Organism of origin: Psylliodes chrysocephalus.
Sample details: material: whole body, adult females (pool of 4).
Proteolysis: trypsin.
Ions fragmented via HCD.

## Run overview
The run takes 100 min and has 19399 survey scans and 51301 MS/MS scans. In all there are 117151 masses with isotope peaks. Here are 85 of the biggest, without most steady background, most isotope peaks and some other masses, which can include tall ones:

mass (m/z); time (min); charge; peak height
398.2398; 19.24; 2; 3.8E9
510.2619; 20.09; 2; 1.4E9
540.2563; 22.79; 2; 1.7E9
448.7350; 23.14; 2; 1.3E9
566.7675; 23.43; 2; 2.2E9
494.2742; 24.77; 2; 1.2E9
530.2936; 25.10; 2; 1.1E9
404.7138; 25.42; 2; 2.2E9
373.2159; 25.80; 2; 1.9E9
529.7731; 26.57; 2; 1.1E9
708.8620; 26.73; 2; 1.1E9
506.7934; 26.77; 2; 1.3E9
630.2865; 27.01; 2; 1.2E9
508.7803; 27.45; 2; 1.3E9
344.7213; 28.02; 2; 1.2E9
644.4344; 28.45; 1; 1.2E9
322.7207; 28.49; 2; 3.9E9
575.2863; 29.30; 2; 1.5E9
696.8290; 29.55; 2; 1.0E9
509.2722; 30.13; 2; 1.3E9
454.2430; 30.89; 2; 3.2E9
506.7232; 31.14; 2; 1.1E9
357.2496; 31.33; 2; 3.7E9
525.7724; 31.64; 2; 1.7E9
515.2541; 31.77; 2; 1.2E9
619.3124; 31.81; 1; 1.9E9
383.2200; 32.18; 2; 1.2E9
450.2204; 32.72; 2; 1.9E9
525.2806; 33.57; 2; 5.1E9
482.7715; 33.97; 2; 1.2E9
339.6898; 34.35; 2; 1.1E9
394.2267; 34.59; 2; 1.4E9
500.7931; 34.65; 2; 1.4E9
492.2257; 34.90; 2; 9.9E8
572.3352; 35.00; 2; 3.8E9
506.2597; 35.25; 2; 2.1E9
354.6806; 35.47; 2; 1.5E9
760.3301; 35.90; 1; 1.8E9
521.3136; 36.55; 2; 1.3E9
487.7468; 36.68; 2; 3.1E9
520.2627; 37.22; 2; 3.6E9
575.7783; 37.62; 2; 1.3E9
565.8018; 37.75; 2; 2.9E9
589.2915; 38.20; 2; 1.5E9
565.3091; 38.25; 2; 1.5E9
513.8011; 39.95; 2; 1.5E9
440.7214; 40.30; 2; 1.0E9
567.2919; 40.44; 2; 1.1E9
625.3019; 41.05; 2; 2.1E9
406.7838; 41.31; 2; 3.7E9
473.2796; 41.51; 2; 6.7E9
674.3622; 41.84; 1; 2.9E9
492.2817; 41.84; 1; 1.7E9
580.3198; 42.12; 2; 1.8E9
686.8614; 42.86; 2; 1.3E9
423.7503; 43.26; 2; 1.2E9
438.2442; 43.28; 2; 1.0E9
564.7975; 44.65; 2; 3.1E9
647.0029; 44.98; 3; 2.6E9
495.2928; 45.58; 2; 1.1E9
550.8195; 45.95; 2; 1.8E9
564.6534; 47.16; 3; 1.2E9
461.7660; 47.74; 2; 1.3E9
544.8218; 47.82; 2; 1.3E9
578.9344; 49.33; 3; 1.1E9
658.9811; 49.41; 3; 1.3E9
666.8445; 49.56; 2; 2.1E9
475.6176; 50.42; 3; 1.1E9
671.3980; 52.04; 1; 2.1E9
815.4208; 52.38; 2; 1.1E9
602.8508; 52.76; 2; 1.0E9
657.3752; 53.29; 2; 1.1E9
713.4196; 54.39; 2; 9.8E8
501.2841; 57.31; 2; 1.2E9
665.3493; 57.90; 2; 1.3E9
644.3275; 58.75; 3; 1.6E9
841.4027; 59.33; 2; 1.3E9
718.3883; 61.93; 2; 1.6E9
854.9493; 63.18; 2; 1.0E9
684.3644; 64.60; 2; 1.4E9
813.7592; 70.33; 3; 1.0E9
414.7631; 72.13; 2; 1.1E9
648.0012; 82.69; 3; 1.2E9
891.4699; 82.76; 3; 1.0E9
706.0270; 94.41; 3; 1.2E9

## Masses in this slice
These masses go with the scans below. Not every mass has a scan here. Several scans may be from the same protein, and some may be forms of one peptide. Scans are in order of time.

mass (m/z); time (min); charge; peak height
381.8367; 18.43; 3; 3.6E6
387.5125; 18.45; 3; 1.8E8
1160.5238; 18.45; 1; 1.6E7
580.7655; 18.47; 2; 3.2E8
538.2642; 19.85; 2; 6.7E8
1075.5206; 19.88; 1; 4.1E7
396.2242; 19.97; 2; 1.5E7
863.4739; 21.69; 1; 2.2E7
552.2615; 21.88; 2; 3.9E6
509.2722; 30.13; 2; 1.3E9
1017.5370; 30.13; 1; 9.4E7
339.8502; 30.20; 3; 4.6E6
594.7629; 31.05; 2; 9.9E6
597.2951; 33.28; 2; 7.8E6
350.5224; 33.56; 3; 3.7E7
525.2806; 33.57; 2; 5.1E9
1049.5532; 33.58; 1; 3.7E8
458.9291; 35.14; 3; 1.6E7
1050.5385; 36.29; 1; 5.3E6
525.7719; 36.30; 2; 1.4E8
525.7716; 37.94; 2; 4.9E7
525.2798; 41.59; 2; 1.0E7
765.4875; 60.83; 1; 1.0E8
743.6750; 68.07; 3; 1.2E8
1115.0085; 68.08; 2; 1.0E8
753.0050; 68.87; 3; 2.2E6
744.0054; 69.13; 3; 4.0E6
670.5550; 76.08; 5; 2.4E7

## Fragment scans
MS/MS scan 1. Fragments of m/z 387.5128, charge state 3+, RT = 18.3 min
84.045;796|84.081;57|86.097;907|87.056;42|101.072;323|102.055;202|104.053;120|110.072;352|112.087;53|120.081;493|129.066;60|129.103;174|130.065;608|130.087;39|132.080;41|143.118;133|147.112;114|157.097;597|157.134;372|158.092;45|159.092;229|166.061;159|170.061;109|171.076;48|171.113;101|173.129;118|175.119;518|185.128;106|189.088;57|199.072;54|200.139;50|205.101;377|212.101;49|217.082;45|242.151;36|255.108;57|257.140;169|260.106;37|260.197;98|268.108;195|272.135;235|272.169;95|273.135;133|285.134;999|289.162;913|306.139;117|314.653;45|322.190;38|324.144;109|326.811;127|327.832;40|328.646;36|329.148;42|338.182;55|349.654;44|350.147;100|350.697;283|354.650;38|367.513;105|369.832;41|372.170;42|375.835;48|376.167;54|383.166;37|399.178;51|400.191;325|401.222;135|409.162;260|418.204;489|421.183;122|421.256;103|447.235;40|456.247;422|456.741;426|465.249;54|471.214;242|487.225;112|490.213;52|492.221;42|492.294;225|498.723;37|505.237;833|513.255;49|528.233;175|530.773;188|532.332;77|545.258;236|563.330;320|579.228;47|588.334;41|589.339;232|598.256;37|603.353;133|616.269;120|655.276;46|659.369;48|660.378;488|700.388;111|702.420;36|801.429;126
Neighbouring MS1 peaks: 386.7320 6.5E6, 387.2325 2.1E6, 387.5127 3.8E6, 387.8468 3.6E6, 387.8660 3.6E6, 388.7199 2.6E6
Fragment ions: 175.119 y1+ +R; 289.162 y2+ +N; 418.204 y3+ +E; 505.237 y4+ +S; 285.134 b2+ +FH; 471.214 b3+ +W; 528.233 b4+ +G; 372.170 b6++ +QS; 158.092 y1-NH3+; 272.135 y2-NH3+; 400.191 y3-H2O+; 487.225 y4-H2O+; 616.269 y5-NH3+; 498.723 y8-NH3++; 257.140 a2+; 84.045 immonium E-H2O; 87.056 immonium N; 101.072 immonium Q; 102.055 immonium E; 110.072 immonium H; 112.087 immonium R-NH3; 120.081 immonium F; 159.092 immonium W
Peptide candidates: {"FHWGQSENR": 0.99}

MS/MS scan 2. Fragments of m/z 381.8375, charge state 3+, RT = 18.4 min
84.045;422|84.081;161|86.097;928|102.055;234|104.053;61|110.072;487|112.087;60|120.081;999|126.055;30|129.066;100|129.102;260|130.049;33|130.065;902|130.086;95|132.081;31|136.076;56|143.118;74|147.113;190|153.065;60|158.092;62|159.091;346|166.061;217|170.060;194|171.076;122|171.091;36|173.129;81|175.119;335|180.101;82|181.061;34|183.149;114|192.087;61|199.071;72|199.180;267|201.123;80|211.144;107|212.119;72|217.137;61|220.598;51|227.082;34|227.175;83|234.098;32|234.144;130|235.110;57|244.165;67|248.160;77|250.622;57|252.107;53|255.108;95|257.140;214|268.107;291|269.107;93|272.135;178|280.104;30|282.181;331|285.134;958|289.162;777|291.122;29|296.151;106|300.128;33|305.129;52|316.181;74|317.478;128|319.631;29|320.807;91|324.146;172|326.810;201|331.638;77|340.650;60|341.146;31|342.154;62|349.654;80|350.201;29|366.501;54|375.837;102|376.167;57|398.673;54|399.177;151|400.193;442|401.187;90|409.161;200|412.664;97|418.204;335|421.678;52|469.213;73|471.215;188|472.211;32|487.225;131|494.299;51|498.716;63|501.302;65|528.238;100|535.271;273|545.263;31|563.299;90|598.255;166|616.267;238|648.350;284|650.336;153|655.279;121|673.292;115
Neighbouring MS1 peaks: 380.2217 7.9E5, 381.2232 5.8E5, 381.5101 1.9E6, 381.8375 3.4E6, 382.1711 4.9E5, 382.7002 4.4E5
Compared with scan 1, this peptide measures about 17.03 Da lighter. Recurring here: that scan's b2+, b3+, b4+, y1+, y2+ and y3+.
Fragment ions: 175.119 y1+ +R; 289.162 y2+ +N; 418.204 y3+ +E; 616.267 y5+ +Q(-nh3)S; 673.292 y6+ +G; 498.716 y8++ +HW; 285.134 b2+ +FH; 471.215 b3+ +W; 528.238 b4+ +G; 158.092 y1-NH3+; 272.135 y2-NH3+; 400.193 y3-H2O+; 487.225 y4-H2O+; 598.255 y5-H2O+; 300.128 y5-NH3++; 655.279 y6-H2O+; 421.678 y7-NH3++; 257.140 a2+; 375.837 precursor-H2O+++; 171.076 internal Q(-nh3)S-CO; 181.061 internal Q(-nh3)S-H2O; 199.071 internal Q(-nh3)S; 296.151 internal HW-CO; 324.146 internal HW; 84.045 immonium E-H2O; 102.055 immonium E; 110.072 immonium H; 112.087 immonium R-NH3; 120.081 immonium F; 159.091 immonium W
Peptide candidates: {"FHWGQ(-nh3)SENR": 0.75}

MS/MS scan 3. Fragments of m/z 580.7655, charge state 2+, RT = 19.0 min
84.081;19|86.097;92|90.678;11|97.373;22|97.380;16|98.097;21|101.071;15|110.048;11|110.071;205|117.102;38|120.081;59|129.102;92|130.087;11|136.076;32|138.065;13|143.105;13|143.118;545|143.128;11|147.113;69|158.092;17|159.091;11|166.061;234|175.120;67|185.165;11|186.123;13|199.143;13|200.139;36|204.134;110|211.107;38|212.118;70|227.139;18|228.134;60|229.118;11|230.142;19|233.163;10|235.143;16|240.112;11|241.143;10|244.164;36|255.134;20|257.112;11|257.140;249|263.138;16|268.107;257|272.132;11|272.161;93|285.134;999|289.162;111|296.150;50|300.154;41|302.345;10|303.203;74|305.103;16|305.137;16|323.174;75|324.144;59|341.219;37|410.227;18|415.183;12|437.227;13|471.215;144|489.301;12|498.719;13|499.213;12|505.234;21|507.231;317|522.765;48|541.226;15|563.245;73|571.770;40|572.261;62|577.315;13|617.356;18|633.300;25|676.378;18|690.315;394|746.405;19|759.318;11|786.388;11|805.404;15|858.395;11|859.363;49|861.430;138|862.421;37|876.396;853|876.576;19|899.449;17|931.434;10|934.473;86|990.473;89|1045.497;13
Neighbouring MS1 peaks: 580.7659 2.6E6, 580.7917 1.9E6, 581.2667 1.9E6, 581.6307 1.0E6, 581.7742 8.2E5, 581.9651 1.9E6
The same neutral mass as scan 1, at another charge. Recurring here: scan 1's b2+, b3+, y1+, y2+ and y4+.
Fragment ions: 175.120 y1+ +R; 289.162 y2+ +N; 505.234 y4+ +SE; 633.300 y5+ +Q; 690.315 y6+ +G; 876.396 y7+ +W; 507.231 y8++ +H; 285.134 b2+ +FH; 471.215 b3+ +W; 158.092 y1-NH3+; 272.132 y2-NH3+; 859.363 y7-NH3+; 498.719 y8-NH3++; 257.140 a2+; 296.150 internal HW-CO; 324.144 internal HW; 101.071 immonium Q; 110.071 immonium H; 120.081 immonium F; 159.091 immonium W
Peptide candidates: {"FHWGQSENR": 0.99}

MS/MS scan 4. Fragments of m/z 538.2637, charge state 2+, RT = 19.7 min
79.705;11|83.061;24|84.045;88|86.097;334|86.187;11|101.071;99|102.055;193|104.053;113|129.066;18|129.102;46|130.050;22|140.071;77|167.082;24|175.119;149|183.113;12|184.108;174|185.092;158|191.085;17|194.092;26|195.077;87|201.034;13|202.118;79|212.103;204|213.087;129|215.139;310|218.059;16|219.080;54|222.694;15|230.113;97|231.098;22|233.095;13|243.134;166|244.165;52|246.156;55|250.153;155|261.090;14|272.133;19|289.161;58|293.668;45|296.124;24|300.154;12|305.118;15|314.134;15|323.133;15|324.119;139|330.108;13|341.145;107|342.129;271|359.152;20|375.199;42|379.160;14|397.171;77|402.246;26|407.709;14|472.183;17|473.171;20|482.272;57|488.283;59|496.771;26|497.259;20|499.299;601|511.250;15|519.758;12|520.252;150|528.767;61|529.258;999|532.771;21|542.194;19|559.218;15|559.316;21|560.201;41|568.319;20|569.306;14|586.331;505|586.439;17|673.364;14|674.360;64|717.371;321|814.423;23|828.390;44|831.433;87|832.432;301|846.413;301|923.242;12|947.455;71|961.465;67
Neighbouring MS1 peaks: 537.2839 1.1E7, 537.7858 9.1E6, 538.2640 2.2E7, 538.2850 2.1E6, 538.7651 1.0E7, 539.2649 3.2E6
Fragment ions: 175.119 y1+ +R; 289.161 y2+ +N; 402.246 y3+ +L; 499.299 y4+ +P; 250.153 y4++; 586.331 y5+ +S; 293.668 y5++; 717.371 y6+ +M; 846.413 y7+ +E; 947.455 y8+ +T; 230.113 b2+ +QT; 359.152 b3+ +E; 272.133 y2-NH3+; 482.272 y4-NH3+; 568.319 y5-H2O+; 569.306 y5-NH3+; 212.103 b2-H2O+; 213.087 b2-NH3+; 341.145 b3-H2O+; 342.129 b3-NH3+; 472.183 b4-H2O+; 473.171 b4-NH3+; 559.218 b5-H2O+; 560.201 b5-NH3+; 101.071 a1+; 202.118 a2+; 529.258 precursor-H2O++; 167.082 internal SP-H2O; 185.092 internal SP; 191.085 internal MS-CO; 219.080 internal MS; 231.098 internal TE; 233.095 internal EM-CO; 261.090 internal EM; 84.045 immonium E-H2O; 86.097 immonium L/I; 102.055 immonium E; 104.053 immonium M
Peptide candidates: {"QTEMSPLNR": 0.99}
Likely interfering peptide: LEGTNAIEAR, 2+, precursor 537.28. Ions: 243.134 b2+; 246.156 y2+; 300.154 b3+; 375.199 y3+; 488.283 y4+; 559.316 y5+; 673.364 y6+; 831.433 y8+

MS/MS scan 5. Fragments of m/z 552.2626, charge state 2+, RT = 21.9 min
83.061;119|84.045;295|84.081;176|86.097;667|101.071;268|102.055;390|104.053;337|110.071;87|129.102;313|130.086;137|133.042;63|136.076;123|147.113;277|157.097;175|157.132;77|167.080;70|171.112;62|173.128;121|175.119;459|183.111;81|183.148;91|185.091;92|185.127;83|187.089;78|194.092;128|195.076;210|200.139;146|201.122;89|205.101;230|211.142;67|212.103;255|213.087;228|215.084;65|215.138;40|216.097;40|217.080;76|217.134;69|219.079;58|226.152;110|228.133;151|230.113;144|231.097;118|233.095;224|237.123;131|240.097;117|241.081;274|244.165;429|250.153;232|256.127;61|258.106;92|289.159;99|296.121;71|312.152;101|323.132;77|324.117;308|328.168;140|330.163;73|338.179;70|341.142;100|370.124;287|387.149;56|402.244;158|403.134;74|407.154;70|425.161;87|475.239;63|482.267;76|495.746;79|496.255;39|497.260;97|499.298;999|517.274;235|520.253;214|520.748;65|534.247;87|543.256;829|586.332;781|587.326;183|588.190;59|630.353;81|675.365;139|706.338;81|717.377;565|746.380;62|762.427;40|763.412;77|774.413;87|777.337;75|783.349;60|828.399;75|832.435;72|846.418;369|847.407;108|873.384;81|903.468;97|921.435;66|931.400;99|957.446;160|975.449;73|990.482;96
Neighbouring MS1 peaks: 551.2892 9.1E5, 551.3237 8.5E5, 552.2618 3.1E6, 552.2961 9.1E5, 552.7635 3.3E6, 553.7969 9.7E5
Relative to scan 4, the neutral mass is about 28.00 Da heavier. Recurring here: scan 4's y1+, y2+, y3+, y4+, y4++, y5+, y6+ and y7+. Moved by the same mass: scan 4's b2+ to 258.106, b3+ to 387.149, y8+ to 975.449.
Fragment ions: 175.119 y1+ +R; 289.159 y2+ +N; 402.244 y3+ +L; 499.298 y4+ +P; 250.153 y4++; 586.332 y5+ +S; 717.377 y6+ +M; 846.418 y7+ +E; 975.449 y8+ +T(fo); 258.106 b2+ +QT(fo); 387.149 b3+ +E; 482.267 y4-NH3+; 828.399 y7-H2O+; 957.446 y8-H2O+; 240.097 b2-H2O+; 241.081 b2-NH3+; 370.124 b3-NH3+; 588.190 b5-NH3+; 101.071 a1+; 230.113 a2+; 543.256 precursor-H2O++; 157.097 internal SP-CO; 167.080 internal SP-H2O; 183.148 internal PL-CO; 185.091 internal SP; 200.139 internal LN-CO; 211.142 internal PL; 219.079 internal MS; 228.133 internal LN; 84.045 immonium E-H2O; 86.097 immonium L/I; 102.055 immonium E; 104.053 immonium M
Peptide candidates: {"QT(fo)EMSPLNR": 0.80, "(fo)-QTEMSPLNR": 0.10}
These differ only in where the modification sits.

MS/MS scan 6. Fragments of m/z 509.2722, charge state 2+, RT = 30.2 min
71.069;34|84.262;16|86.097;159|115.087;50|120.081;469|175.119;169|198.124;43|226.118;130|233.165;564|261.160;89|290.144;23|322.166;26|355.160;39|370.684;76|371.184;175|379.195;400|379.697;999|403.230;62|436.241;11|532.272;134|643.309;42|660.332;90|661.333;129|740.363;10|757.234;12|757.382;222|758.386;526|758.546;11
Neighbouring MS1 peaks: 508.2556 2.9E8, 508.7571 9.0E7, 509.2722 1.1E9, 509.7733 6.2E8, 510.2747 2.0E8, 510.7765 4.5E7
Fragment ions: 175.119 y1+ +R; 290.144 y2+ +D; 403.230 y3+ +I; 532.272 y4+ +E; 660.332 y5+ +Q; 757.382 y6+ +P; 379.195 y6++; 261.160 b2+ +FL; 643.309 y5-NH3+; 740.363 y6-NH3+; 370.684 y6-NH3++; 233.165 a2+; 198.124 internal PQ-CO; 226.118 internal PQ; 355.160 internal PQE; 86.097 immonium L/I; 120.081 immonium F
Peptide candidates: {"FLPQEIDR": 0.99}

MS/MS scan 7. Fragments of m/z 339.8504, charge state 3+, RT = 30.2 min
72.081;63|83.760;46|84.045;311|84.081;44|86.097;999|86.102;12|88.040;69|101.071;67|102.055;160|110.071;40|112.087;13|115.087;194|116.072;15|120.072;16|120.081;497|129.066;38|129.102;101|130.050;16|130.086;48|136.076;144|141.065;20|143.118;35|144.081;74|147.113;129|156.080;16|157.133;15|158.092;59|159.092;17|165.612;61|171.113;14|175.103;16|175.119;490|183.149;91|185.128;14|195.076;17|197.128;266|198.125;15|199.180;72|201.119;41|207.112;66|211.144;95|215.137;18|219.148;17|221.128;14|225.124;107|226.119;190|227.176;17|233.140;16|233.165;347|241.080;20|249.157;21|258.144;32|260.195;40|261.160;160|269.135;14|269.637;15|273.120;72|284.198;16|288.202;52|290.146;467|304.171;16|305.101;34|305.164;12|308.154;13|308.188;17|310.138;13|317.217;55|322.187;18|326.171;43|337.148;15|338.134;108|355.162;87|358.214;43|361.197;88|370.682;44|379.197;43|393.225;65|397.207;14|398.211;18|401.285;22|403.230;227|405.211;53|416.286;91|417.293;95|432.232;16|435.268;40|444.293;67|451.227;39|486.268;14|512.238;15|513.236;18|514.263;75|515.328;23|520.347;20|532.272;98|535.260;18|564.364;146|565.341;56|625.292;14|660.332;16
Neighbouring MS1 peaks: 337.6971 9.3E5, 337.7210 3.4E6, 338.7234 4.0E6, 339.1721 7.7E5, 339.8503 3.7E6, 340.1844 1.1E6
The same neutral mass as scan 6, in a different charge state and at about the same time. The peaks in common include that scan's b2+, y1+, y2+, y3+, y4+, y5+ and y6++.
Fragment ions: 175.119 y1+ +R; 290.146 y2+ +D; 403.230 y3+ +I; 532.272 y4+ +E; 660.332 y5+ +Q; 379.197 y6++ +P; 261.160 b2+ +FL; 358.214 b3+ +P; 486.268 b4+ +Q; 158.092 y1-NH3+; 273.120 y2-NH3+; 514.263 y4-H2O+; 370.682 y6-NH3++; 233.165 a2+; 183.149 internal LP-CO; 198.125 internal PQ-CO; 211.144 internal LP; 226.119 internal PQ; 337.148 internal PQE-H2O; 355.162 internal PQE; 84.045 immonium E-H2O; 86.097 immonium L/I; 88.040 immonium D; 101.071 immonium Q; 102.055 immonium E; 112.087 immonium R-NH3; 120.081 immonium F
Peptide candidates: {"FLPQEIDR": 0.99}

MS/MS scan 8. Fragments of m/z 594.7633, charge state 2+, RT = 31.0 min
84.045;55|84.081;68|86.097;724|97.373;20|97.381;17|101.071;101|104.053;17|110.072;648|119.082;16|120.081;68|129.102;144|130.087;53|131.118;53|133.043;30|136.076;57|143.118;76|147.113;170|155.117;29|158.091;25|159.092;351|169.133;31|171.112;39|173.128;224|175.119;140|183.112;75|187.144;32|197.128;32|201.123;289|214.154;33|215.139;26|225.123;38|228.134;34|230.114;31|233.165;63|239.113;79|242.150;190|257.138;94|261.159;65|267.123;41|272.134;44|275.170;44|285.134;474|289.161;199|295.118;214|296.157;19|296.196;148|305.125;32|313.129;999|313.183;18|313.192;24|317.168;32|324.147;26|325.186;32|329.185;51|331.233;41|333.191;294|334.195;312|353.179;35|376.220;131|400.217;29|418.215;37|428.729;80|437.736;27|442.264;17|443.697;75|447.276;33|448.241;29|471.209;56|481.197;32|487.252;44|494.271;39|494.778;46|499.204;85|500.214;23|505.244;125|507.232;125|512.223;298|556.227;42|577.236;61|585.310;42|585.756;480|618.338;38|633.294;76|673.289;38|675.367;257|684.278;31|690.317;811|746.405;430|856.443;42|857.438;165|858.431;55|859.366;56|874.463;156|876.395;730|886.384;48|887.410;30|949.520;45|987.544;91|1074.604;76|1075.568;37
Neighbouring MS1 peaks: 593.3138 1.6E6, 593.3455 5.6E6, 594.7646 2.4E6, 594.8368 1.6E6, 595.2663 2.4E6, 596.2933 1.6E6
Relative to scan 1, the neutral mass is about 28.00 Da heavier. The peaks in common include scan 1's y1+ and y2+. Shifted by that mass: that scan's b2+ to 313.129, b3+ to 499.204, b4+ to 556.227.
Fragment ions: 175.119 y1+ +R; 289.161 y2+ +N; 633.294 y5+ +QSE; 690.317 y6+ +G; 876.395 y7+ +W; 507.232 y8++ +H; 313.129 b2+ +(fo)-FH; 499.204 b3+ +W; 556.227 b4+ +G; 158.091 y1-NH3+; 272.134 y2-NH3+; 673.289 y6-NH3+; 859.366 y7-NH3+; 295.118 b2-H2O+; 481.197 b3-H2O+; 285.134 a2+; 471.209 a3+; 585.756 precursor-H2O++; 324.147 internal HW; 84.045 immonium E-H2O; 101.071 immonium Q; 110.072 immonium H; 120.081 immonium F; 159.092 immonium W
Peptide candidates: {"(fo)-FHWGQSENR": 0.85}

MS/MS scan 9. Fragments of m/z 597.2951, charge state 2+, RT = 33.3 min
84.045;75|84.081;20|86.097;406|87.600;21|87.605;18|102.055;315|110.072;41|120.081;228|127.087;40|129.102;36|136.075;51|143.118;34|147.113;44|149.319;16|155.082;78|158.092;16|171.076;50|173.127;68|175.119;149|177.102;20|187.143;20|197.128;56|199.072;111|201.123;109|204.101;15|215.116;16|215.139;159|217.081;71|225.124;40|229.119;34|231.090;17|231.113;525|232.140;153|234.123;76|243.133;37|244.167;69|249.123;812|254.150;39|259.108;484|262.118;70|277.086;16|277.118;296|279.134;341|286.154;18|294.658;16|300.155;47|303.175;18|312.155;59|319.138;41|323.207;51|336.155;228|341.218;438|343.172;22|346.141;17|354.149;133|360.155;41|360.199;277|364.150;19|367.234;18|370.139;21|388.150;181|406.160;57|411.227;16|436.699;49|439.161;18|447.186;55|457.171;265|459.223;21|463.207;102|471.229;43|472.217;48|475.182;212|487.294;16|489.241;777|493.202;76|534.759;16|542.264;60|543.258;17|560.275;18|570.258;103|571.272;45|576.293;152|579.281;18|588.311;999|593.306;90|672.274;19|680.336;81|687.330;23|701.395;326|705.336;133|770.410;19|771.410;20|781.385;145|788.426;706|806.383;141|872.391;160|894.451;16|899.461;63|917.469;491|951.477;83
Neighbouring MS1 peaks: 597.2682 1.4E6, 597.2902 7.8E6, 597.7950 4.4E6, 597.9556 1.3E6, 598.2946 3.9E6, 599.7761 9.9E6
Fragment ions: 175.119 y1+ +R; 232.140 y2+ +G; 360.199 y3+ +Q; 489.241 y4+ +E; 588.311 y5+ +V; 294.658 y5++; 701.395 y6+ +L; 788.426 y7+ +S; 917.469 y8+ +E; 277.118 b2+ +EF; 406.160 b3+ +E; 158.092 y1-NH3+; 215.116 y2-NH3+; 343.172 y3-NH3+; 471.229 y4-H2O+; 472.217 y4-NH3+; 770.410 y7-H2O+; 899.461 y8-H2O+; 259.108 b2-H2O+; 388.150 b3-H2O+; 475.182 b4-H2O+; 687.330 b6-H2O+; 102.055 a1+; 249.123 a2+; 173.127 internal SL-CO; 199.072 internal ES-H2O; 201.123 internal SL; 217.081 internal ES; 229.119 internal VE; 346.141 internal FES-H2O; 364.150 internal FES; 84.045 immonium E-H2O; 86.097 immonium L/I; 120.081 immonium F
Peptide candidates: {"EFESLVEQGR": 0.99}

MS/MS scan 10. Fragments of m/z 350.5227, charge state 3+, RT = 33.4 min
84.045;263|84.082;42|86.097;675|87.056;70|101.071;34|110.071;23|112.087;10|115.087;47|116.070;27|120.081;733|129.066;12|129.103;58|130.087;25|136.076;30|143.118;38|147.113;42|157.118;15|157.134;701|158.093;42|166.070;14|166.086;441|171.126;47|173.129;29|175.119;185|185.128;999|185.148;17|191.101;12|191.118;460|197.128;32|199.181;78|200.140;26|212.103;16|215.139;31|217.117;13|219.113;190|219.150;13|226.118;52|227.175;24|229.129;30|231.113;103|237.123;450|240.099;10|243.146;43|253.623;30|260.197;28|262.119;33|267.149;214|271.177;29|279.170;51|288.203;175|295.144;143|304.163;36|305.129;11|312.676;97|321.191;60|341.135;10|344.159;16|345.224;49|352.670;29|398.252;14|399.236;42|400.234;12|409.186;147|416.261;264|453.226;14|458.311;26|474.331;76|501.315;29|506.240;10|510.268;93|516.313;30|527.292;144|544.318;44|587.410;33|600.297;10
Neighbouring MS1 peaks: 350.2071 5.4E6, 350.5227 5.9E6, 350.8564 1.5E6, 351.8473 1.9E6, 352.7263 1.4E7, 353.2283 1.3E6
Fragment ions: 175.119 y1+ +R; 288.203 y2+ +L; 416.261 y3+ +Q; 544.318 y4+ +Q; 321.191 y5++ +P; 295.144 b2+ +FF; 409.186 b3+ +N; 506.240 b4+ +P; 158.093 y1-NH3+; 271.177 y2-NH3+; 398.252 y3-H2O+; 399.236 y3-NH3+; 527.292 y4-NH3+; 312.676 y5-NH3++; 267.149 a2+; 84.045 immonium Q-NH3; 86.097 immonium L/I; 87.056 immonium N; 101.071 immonium Q; 112.087 immonium R-NH3; 120.081 immonium F
Peptide candidates: {"FFNPQQLR": 0.99}

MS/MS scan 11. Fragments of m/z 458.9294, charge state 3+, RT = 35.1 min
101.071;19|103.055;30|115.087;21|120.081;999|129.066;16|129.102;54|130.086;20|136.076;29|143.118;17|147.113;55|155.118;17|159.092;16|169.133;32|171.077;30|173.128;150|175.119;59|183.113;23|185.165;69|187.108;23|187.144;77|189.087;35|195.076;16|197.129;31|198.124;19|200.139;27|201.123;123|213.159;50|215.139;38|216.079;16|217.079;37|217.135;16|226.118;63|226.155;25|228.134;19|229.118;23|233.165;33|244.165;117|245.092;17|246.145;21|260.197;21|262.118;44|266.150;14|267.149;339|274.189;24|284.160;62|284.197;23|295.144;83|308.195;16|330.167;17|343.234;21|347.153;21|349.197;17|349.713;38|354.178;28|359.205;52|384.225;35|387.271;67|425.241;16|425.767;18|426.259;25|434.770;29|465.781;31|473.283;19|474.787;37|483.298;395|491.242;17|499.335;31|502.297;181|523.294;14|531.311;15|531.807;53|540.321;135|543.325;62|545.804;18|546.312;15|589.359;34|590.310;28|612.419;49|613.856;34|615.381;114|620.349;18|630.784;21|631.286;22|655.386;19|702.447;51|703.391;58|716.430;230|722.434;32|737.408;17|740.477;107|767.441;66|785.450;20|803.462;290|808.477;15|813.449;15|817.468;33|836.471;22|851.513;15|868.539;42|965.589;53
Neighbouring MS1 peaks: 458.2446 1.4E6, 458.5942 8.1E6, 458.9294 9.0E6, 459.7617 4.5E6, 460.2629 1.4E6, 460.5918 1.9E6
Fragment ions: 147.113 y1+ +K; 244.165 y2+ +P; 343.234 y3+ +V; 499.335 y4+ +R; 612.419 y5+ +L; 740.477 y6+ +Q; 868.539 y7+ +Q; 434.770 y7++; 965.589 y8+ +P; 483.298 y8++; 540.321 y9++ +N; 613.856 y10++ +F; 295.144 b2+ +FF; 129.102 y1-H2O+; 130.086 y1-NH3+; 226.155 y2-H2O+; 851.513 y7-NH3+; 426.259 y7-NH3++; 474.787 y8-NH3++; 531.807 y9-NH3++; 267.149 a2+; 169.133 internal VP-CO; 197.129 internal VP; 198.124 internal PQ-CO; 226.118 internal PQ; 262.118 internal FN; 354.178 internal PQQ; 722.434 internal PQQLRV; 101.071 immonium Q; 120.081 immonium F
Peptide candidates: {"FFNPQQLRVPK via the M+1 peak": 0.99}

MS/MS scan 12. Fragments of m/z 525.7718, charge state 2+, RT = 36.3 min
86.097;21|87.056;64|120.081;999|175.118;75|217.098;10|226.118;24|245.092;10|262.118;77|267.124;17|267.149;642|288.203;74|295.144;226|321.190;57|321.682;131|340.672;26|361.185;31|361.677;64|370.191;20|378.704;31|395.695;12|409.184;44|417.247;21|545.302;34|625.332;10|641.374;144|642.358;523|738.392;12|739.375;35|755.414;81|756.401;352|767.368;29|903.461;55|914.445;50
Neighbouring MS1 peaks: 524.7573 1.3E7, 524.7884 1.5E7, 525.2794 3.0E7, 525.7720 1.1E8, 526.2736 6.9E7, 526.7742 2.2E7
Compared with scan 10, the neutral mass is about 0.98 Da heavier. Shared peaks include that scan's b2+, b3+, y1+ and y2+. Shifted by that mass, divided by the ion's charge: scan 10's y3+ to 417.247, y4+ to 545.302, y5++ to 321.682.
Fragment ions: 175.118 y1+ +R; 288.203 y2+ +L; 417.247 y3+ +Q(deam); 545.302 y4+ +Q; 642.358 y5+ +P; 321.682 y5++; 756.401 y6+ +N; 378.704 y6++; 903.461 y7+ +F; 295.144 b2+ +FF; 409.184 b3+ +N; 625.332 y5-NH3+; 739.375 y6-NH3+; 370.191 y6-NH3++; 267.149 a2+; 226.118 internal PQ; 262.118 internal FN; 86.097 immonium L/I; 87.056 immonium N; 120.081 immonium F
Peptide candidates: {"FFNPQQ(deam)LR": 0.95}

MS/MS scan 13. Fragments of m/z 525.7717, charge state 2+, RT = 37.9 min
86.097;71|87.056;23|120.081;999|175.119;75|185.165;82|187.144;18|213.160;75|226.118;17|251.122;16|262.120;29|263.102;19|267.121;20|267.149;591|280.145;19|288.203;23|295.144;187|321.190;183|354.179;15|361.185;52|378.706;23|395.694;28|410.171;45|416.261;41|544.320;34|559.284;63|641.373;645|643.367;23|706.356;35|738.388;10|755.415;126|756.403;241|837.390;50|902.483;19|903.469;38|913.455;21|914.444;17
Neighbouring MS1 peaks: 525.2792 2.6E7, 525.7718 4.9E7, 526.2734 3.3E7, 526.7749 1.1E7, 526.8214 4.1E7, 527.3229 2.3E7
The same precursor as scan 12, but 2 min later. A modification may sit on another residue here, which would move the fragments between the two sites. The peaks in common include that scan's b2+, y1+, y2+, y6+, y6++ and y7+.
Fragment ions: 175.119 y1+ +R; 288.203 y2+ +L; 416.261 y3+ +Q; 544.320 y4+ +Q; 641.373 y5+ +P; 321.190 y5++; 756.403 y6+ +N(deam); 378.706 y6++; 903.469 y7+ +F; 295.144 b2+ +FF; 410.171 b3+ +N(deam); 267.149 a2+; 226.118 internal PQ; 263.102 internal FN(deam); 354.179 internal PQQ; 86.097 immonium L/I; 120.081 immonium F
Peptide candidates: {"FFN(deam)PQQLR": 0.99}

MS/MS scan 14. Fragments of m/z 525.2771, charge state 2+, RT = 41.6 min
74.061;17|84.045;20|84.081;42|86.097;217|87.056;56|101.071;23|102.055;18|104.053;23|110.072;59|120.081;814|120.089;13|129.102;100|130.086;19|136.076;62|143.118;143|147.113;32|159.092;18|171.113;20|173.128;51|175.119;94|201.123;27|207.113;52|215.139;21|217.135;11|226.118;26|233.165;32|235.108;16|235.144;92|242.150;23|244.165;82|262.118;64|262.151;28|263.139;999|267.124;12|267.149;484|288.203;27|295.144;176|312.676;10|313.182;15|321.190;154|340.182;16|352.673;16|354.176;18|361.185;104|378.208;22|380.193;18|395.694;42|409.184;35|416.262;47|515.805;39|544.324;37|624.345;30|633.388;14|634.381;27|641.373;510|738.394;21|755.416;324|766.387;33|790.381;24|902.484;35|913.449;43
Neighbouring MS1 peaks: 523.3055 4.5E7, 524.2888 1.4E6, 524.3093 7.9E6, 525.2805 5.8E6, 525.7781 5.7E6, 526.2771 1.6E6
The same neutral mass as scan 10, in a different charge state, but 8 min later. Recurring here: scan 10's b2+, b3+, y1+, y2+, y3+, y4+ and y5++.
Fragment ions: 175.119 y1+ +R; 288.203 y2+ +L; 416.262 y3+ +Q; 544.324 y4+ +Q; 641.373 y5+ +P; 321.190 y5++; 755.416 y6+ +N; 378.208 y6++; 902.484 y7+ +F; 295.144 b2+ +FF; 409.184 b3+ +N; 624.345 y5-NH3+; 312.676 y5-NH3++; 738.394 y6-NH3+; 267.149 a2+; 226.118 internal PQ; 242.150 internal QL; 262.118 internal FN; 354.176 internal PQQ; 84.045 immonium Q-NH3; 86.097 immonium L/I; 87.056 immonium N; 101.071 immonium Q; 120.081 immonium F
Peptide candidates: {"FFNPQQLR": 0.90}

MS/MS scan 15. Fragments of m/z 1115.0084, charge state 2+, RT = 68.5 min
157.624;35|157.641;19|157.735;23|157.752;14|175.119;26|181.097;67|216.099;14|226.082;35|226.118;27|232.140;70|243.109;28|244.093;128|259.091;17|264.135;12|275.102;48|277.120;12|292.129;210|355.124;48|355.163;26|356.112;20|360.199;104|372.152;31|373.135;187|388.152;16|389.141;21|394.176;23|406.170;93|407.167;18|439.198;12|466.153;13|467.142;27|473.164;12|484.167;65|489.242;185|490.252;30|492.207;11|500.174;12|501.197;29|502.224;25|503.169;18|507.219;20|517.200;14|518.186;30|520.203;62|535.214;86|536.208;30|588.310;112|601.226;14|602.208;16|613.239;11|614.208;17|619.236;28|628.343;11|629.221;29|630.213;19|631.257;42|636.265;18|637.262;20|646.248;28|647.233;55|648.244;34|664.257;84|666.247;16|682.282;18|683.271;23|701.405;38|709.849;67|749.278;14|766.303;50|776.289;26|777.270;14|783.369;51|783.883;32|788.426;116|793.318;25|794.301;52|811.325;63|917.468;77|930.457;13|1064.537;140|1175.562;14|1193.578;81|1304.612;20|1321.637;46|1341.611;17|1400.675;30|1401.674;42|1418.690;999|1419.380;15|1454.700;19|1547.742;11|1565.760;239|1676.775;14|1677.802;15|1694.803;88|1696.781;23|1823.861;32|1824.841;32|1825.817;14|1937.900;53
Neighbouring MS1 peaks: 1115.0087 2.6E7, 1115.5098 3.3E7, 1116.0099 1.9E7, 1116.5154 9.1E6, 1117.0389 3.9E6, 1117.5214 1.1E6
Relative to scan 9, this peptide measures about 1035.43 Da heavier. Shared peaks include that scan's y1+, y2+, y3+, y4+, y5+, y7+ and y8+.
Fragment ions: 175.119 y1+ +R; 232.140 y2+ +G; 360.199 y3+ +Q; 489.242 y4+ +E; 588.310 y5+ +V; 788.426 y7+ +SL; 917.468 y8+ +E; 1064.537 y9+ +F; 1193.578 y10+ +E; 1321.637 y11+ +Q; 1418.690 y12+ +P; 709.849 y12++; 1565.760 y13+ +F; 1694.803 y14+ +E; 1937.900 y16+ +NE; 292.129 b2+ +YQ; 406.170 b3+ +N; 535.214 b4+ +E; 664.257 b5+ +E; 811.325 b6+ +F; 1175.562 y10-H2O+; 1304.612 y11-NH3+; 1400.675 y12-H2O+; 1401.674 y12-NH3+; 1547.742 y13-H2O+; 275.102 b2-NH3+; 389.141 b3-NH3+; 517.200 b4-H2O+; 518.186 b4-NH3+; 646.248 b5-H2O+; 647.233 b5-NH3+; 793.318 b6-H2O+; 794.301 b6-NH3+; 264.135 a2+; 507.219 a4+; 636.265 a5+; 216.099 internal NE-CO; 226.082 internal NE-H2O; 226.118 internal PQ; 243.109 internal QN; 244.093 internal NE; 259.091 internal EE; 277.120 internal EF; 355.124 internal NEE-H2O; 355.163 internal PQE; 372.152 internal QNE; 373.135 internal NEE; 501.197 internal QNEE; 520.203 internal NEEF
Peptide candidates: {"YQNEEFPQEFESLVEQGR": 0.99}

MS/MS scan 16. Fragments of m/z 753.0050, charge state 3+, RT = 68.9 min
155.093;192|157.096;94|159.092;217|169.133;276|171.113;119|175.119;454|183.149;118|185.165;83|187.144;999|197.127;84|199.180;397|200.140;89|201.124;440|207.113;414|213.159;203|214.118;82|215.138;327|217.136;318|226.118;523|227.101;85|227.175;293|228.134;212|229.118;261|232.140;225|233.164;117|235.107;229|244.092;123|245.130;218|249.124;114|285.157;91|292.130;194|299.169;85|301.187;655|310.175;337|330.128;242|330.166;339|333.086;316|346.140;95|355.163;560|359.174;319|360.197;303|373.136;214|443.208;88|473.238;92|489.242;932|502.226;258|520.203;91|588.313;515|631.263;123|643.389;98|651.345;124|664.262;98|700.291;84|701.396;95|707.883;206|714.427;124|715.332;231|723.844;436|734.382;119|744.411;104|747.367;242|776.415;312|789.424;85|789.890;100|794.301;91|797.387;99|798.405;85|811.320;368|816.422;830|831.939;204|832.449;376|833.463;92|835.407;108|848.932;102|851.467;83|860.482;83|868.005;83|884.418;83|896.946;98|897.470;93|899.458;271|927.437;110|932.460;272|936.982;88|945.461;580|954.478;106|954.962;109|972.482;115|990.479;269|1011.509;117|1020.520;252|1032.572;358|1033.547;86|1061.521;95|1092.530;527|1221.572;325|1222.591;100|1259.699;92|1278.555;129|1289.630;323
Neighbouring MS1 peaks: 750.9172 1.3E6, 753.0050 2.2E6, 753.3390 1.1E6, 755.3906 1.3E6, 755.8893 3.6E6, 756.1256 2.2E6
Relative to scan 15, this peptide measures about 27.99 Da heavier. The peaks in common include scan 15's b2+, b5+, b6+, y1+, y2+, y3+, y4+ and y5+. Shifted by that mass, divided by the ion's charge: that scan's y7+ to 816.422, y8+ to 945.461, y9+ to 1092.530, y10+ to 1221.572, y12++ to 723.844.
Fragment ions: 175.119 y1+ +R; 232.140 y2+ +G; 360.197 y3+ +Q; 489.242 y4+ +E; 588.313 y5+ +V; 701.396 y6+ +L; 816.422 y7+ +S(fo); 945.461 y8+ +E; 473.238 y8++; 1092.530 y9+ +F; 1221.572 y10+ +E; 723.844 y12++ +PQ; 797.387 y13++ +F; 292.130 b2+ +YQ; 664.262 b5+ +NEE; 811.320 b6+ +F; 798.405 y7-H2O+; 927.437 y8-H2O+; 715.332 y12-NH3++; 794.301 b6-NH3+; 355.163 internal PQE; 373.136 internal NEE; 502.226 internal EFPQ; 520.203 internal NEEF
Peptide candidates: {"YQNEEFPQEFES(fo)LVEQGR": 0.90}

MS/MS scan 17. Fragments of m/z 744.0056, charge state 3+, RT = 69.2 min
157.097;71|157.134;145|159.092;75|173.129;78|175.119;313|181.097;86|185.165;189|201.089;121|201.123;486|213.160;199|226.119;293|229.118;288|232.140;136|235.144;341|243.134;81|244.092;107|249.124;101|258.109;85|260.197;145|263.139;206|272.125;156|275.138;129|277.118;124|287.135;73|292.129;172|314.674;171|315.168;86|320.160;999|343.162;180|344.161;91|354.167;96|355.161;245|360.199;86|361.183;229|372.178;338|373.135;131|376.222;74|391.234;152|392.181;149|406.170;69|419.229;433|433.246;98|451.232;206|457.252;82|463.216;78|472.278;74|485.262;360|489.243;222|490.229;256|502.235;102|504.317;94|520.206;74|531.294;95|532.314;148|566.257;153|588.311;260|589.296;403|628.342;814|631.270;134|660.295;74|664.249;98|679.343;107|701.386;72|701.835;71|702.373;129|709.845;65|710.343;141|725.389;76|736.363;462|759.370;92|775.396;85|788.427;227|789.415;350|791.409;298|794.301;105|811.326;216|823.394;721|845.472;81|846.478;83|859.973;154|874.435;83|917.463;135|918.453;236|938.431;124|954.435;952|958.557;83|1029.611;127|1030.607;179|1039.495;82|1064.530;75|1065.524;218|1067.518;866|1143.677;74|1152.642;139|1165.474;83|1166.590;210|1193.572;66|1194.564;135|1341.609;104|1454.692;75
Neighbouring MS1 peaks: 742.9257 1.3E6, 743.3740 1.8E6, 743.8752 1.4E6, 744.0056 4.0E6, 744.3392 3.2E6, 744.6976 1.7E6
Relative to scan 15, the neutral mass is about 0.99 Da heavier. Shared peaks include that scan's b2+, b3+, b5+, b6+, y1+ and y2+. Moved by the same mass: that scan's y3+ to 361.183, y4+ to 490.229, y5+ to 589.296, y7+ to 789.415, y8+ to 918.453.
Fragment ions: 175.119 y1+ +R; 232.140 y2+ +G; 361.183 y3+ +Q(deam); 181.097 y3++; 490.229 y4+ +E; 589.296 y5+ +V; 702.373 y6+ +L; 789.415 y7+ +S; 918.453 y8+ +E; 1065.524 y9+ +F; 1194.564 y10+ +E; 710.343 y12++ +PQ; 292.129 b2+ +YQ; 406.170 b3+ +N; 664.249 b5+ +EE; 811.326 b6+ +F; 1165.474 b9+ +PQE; 344.161 y3-NH3+; 701.835 y12-NH3++; 794.301 b6-NH3+
Peptide candidates: {"YQNEEFPQEFESLVEQ(deam)GR": 0.98}

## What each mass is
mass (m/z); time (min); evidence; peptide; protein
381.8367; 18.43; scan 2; FHWGQ(-nh3)SENR (uncertain); Uncharacterized protein (A0A9P0CBI3), if the peptide is right
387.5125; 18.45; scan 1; FHWGQSENR; Uncharacterized protein (A0A9P0CBI3)
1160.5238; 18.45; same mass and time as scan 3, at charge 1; FHWGQSENR; Uncharacterized protein (A0A9P0CBI3)
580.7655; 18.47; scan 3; FHWGQSENR; Uncharacterized protein (A0A9P0CBI3)
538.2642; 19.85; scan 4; QTEMSPLNR; Uncharacterized protein (A0A9P0CBI3)
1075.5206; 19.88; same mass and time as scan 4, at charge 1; QTEMSPLNR; Uncharacterized protein (A0A9P0CBI3)
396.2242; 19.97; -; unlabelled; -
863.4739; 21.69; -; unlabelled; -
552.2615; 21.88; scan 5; QT(fo)EMSPLNR (site uncertain); Uncharacterized protein (A0A9P0CBI3)
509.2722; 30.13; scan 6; FLPQEIDR; Uncharacterized protein (A0A9P0CBI3)
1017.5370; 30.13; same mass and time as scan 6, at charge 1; FLPQEIDR; Uncharacterized protein (A0A9P0CBI3)
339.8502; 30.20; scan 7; FLPQEIDR; Uncharacterized protein (A0A9P0CBI3)
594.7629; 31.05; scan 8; (fo)-FHWGQSENR; Uncharacterized protein (A0A9P0CBI3)
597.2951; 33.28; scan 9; EFESLVEQGR; Uncharacterized protein (A0A9P0CBI3)
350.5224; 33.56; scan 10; FFNPQQLR; Uncharacterized protein (A0A9P0CBI3)
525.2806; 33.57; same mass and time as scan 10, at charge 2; FFNPQQLR; Uncharacterized protein (A0A9P0CBI3)
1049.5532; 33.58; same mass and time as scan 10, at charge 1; FFNPQQLR; Uncharacterized protein (A0A9P0CBI3)
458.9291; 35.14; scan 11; FFNPQQLRVPK via the M+1 peak; Uncharacterized protein (A0A9P0CBI3)
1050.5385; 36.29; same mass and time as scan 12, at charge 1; FFNPQQ(deam)LR; Uncharacterized protein (A0A9P0CBI3)
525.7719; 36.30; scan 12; FFNPQQ(deam)LR; Uncharacterized protein (A0A9P0CBI3)
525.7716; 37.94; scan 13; FFN(deam)PQQLR; Uncharacterized protein (A0A9P0CBI3)
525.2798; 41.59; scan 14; FFNPQQLR; Uncharacterized protein (A0A9P0CBI3)
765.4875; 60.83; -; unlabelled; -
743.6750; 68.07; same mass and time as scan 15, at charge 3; YQNEEFPQEFESLVEQGR; Uncharacterized protein (A0A9P0CBI3)
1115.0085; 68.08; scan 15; YQNEEFPQEFESLVEQGR; Uncharacterized protein (A0A9P0CBI3)
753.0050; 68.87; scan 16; YQNEEFPQEFES(fo)LVEQGR; Uncharacterized protein (A0A9P0CBI3)
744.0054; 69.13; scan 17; YQNEEFPQEFESLVEQ(deam)GR; Uncharacterized protein (A0A9P0CBI3)
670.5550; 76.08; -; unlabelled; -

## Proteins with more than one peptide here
- Scans 1, 3, 4, 5, 6, 7, 8, 9, 10, 11, 12, 13, 14, 15, 16 and 17: 7 peptides of Uncharacterized protein (PSYICH_LOCUS1702, A0A9P0CBI3). These scans cover residues 280-288 and 301-346 of its 375 residues. Scan 2 may belong here too.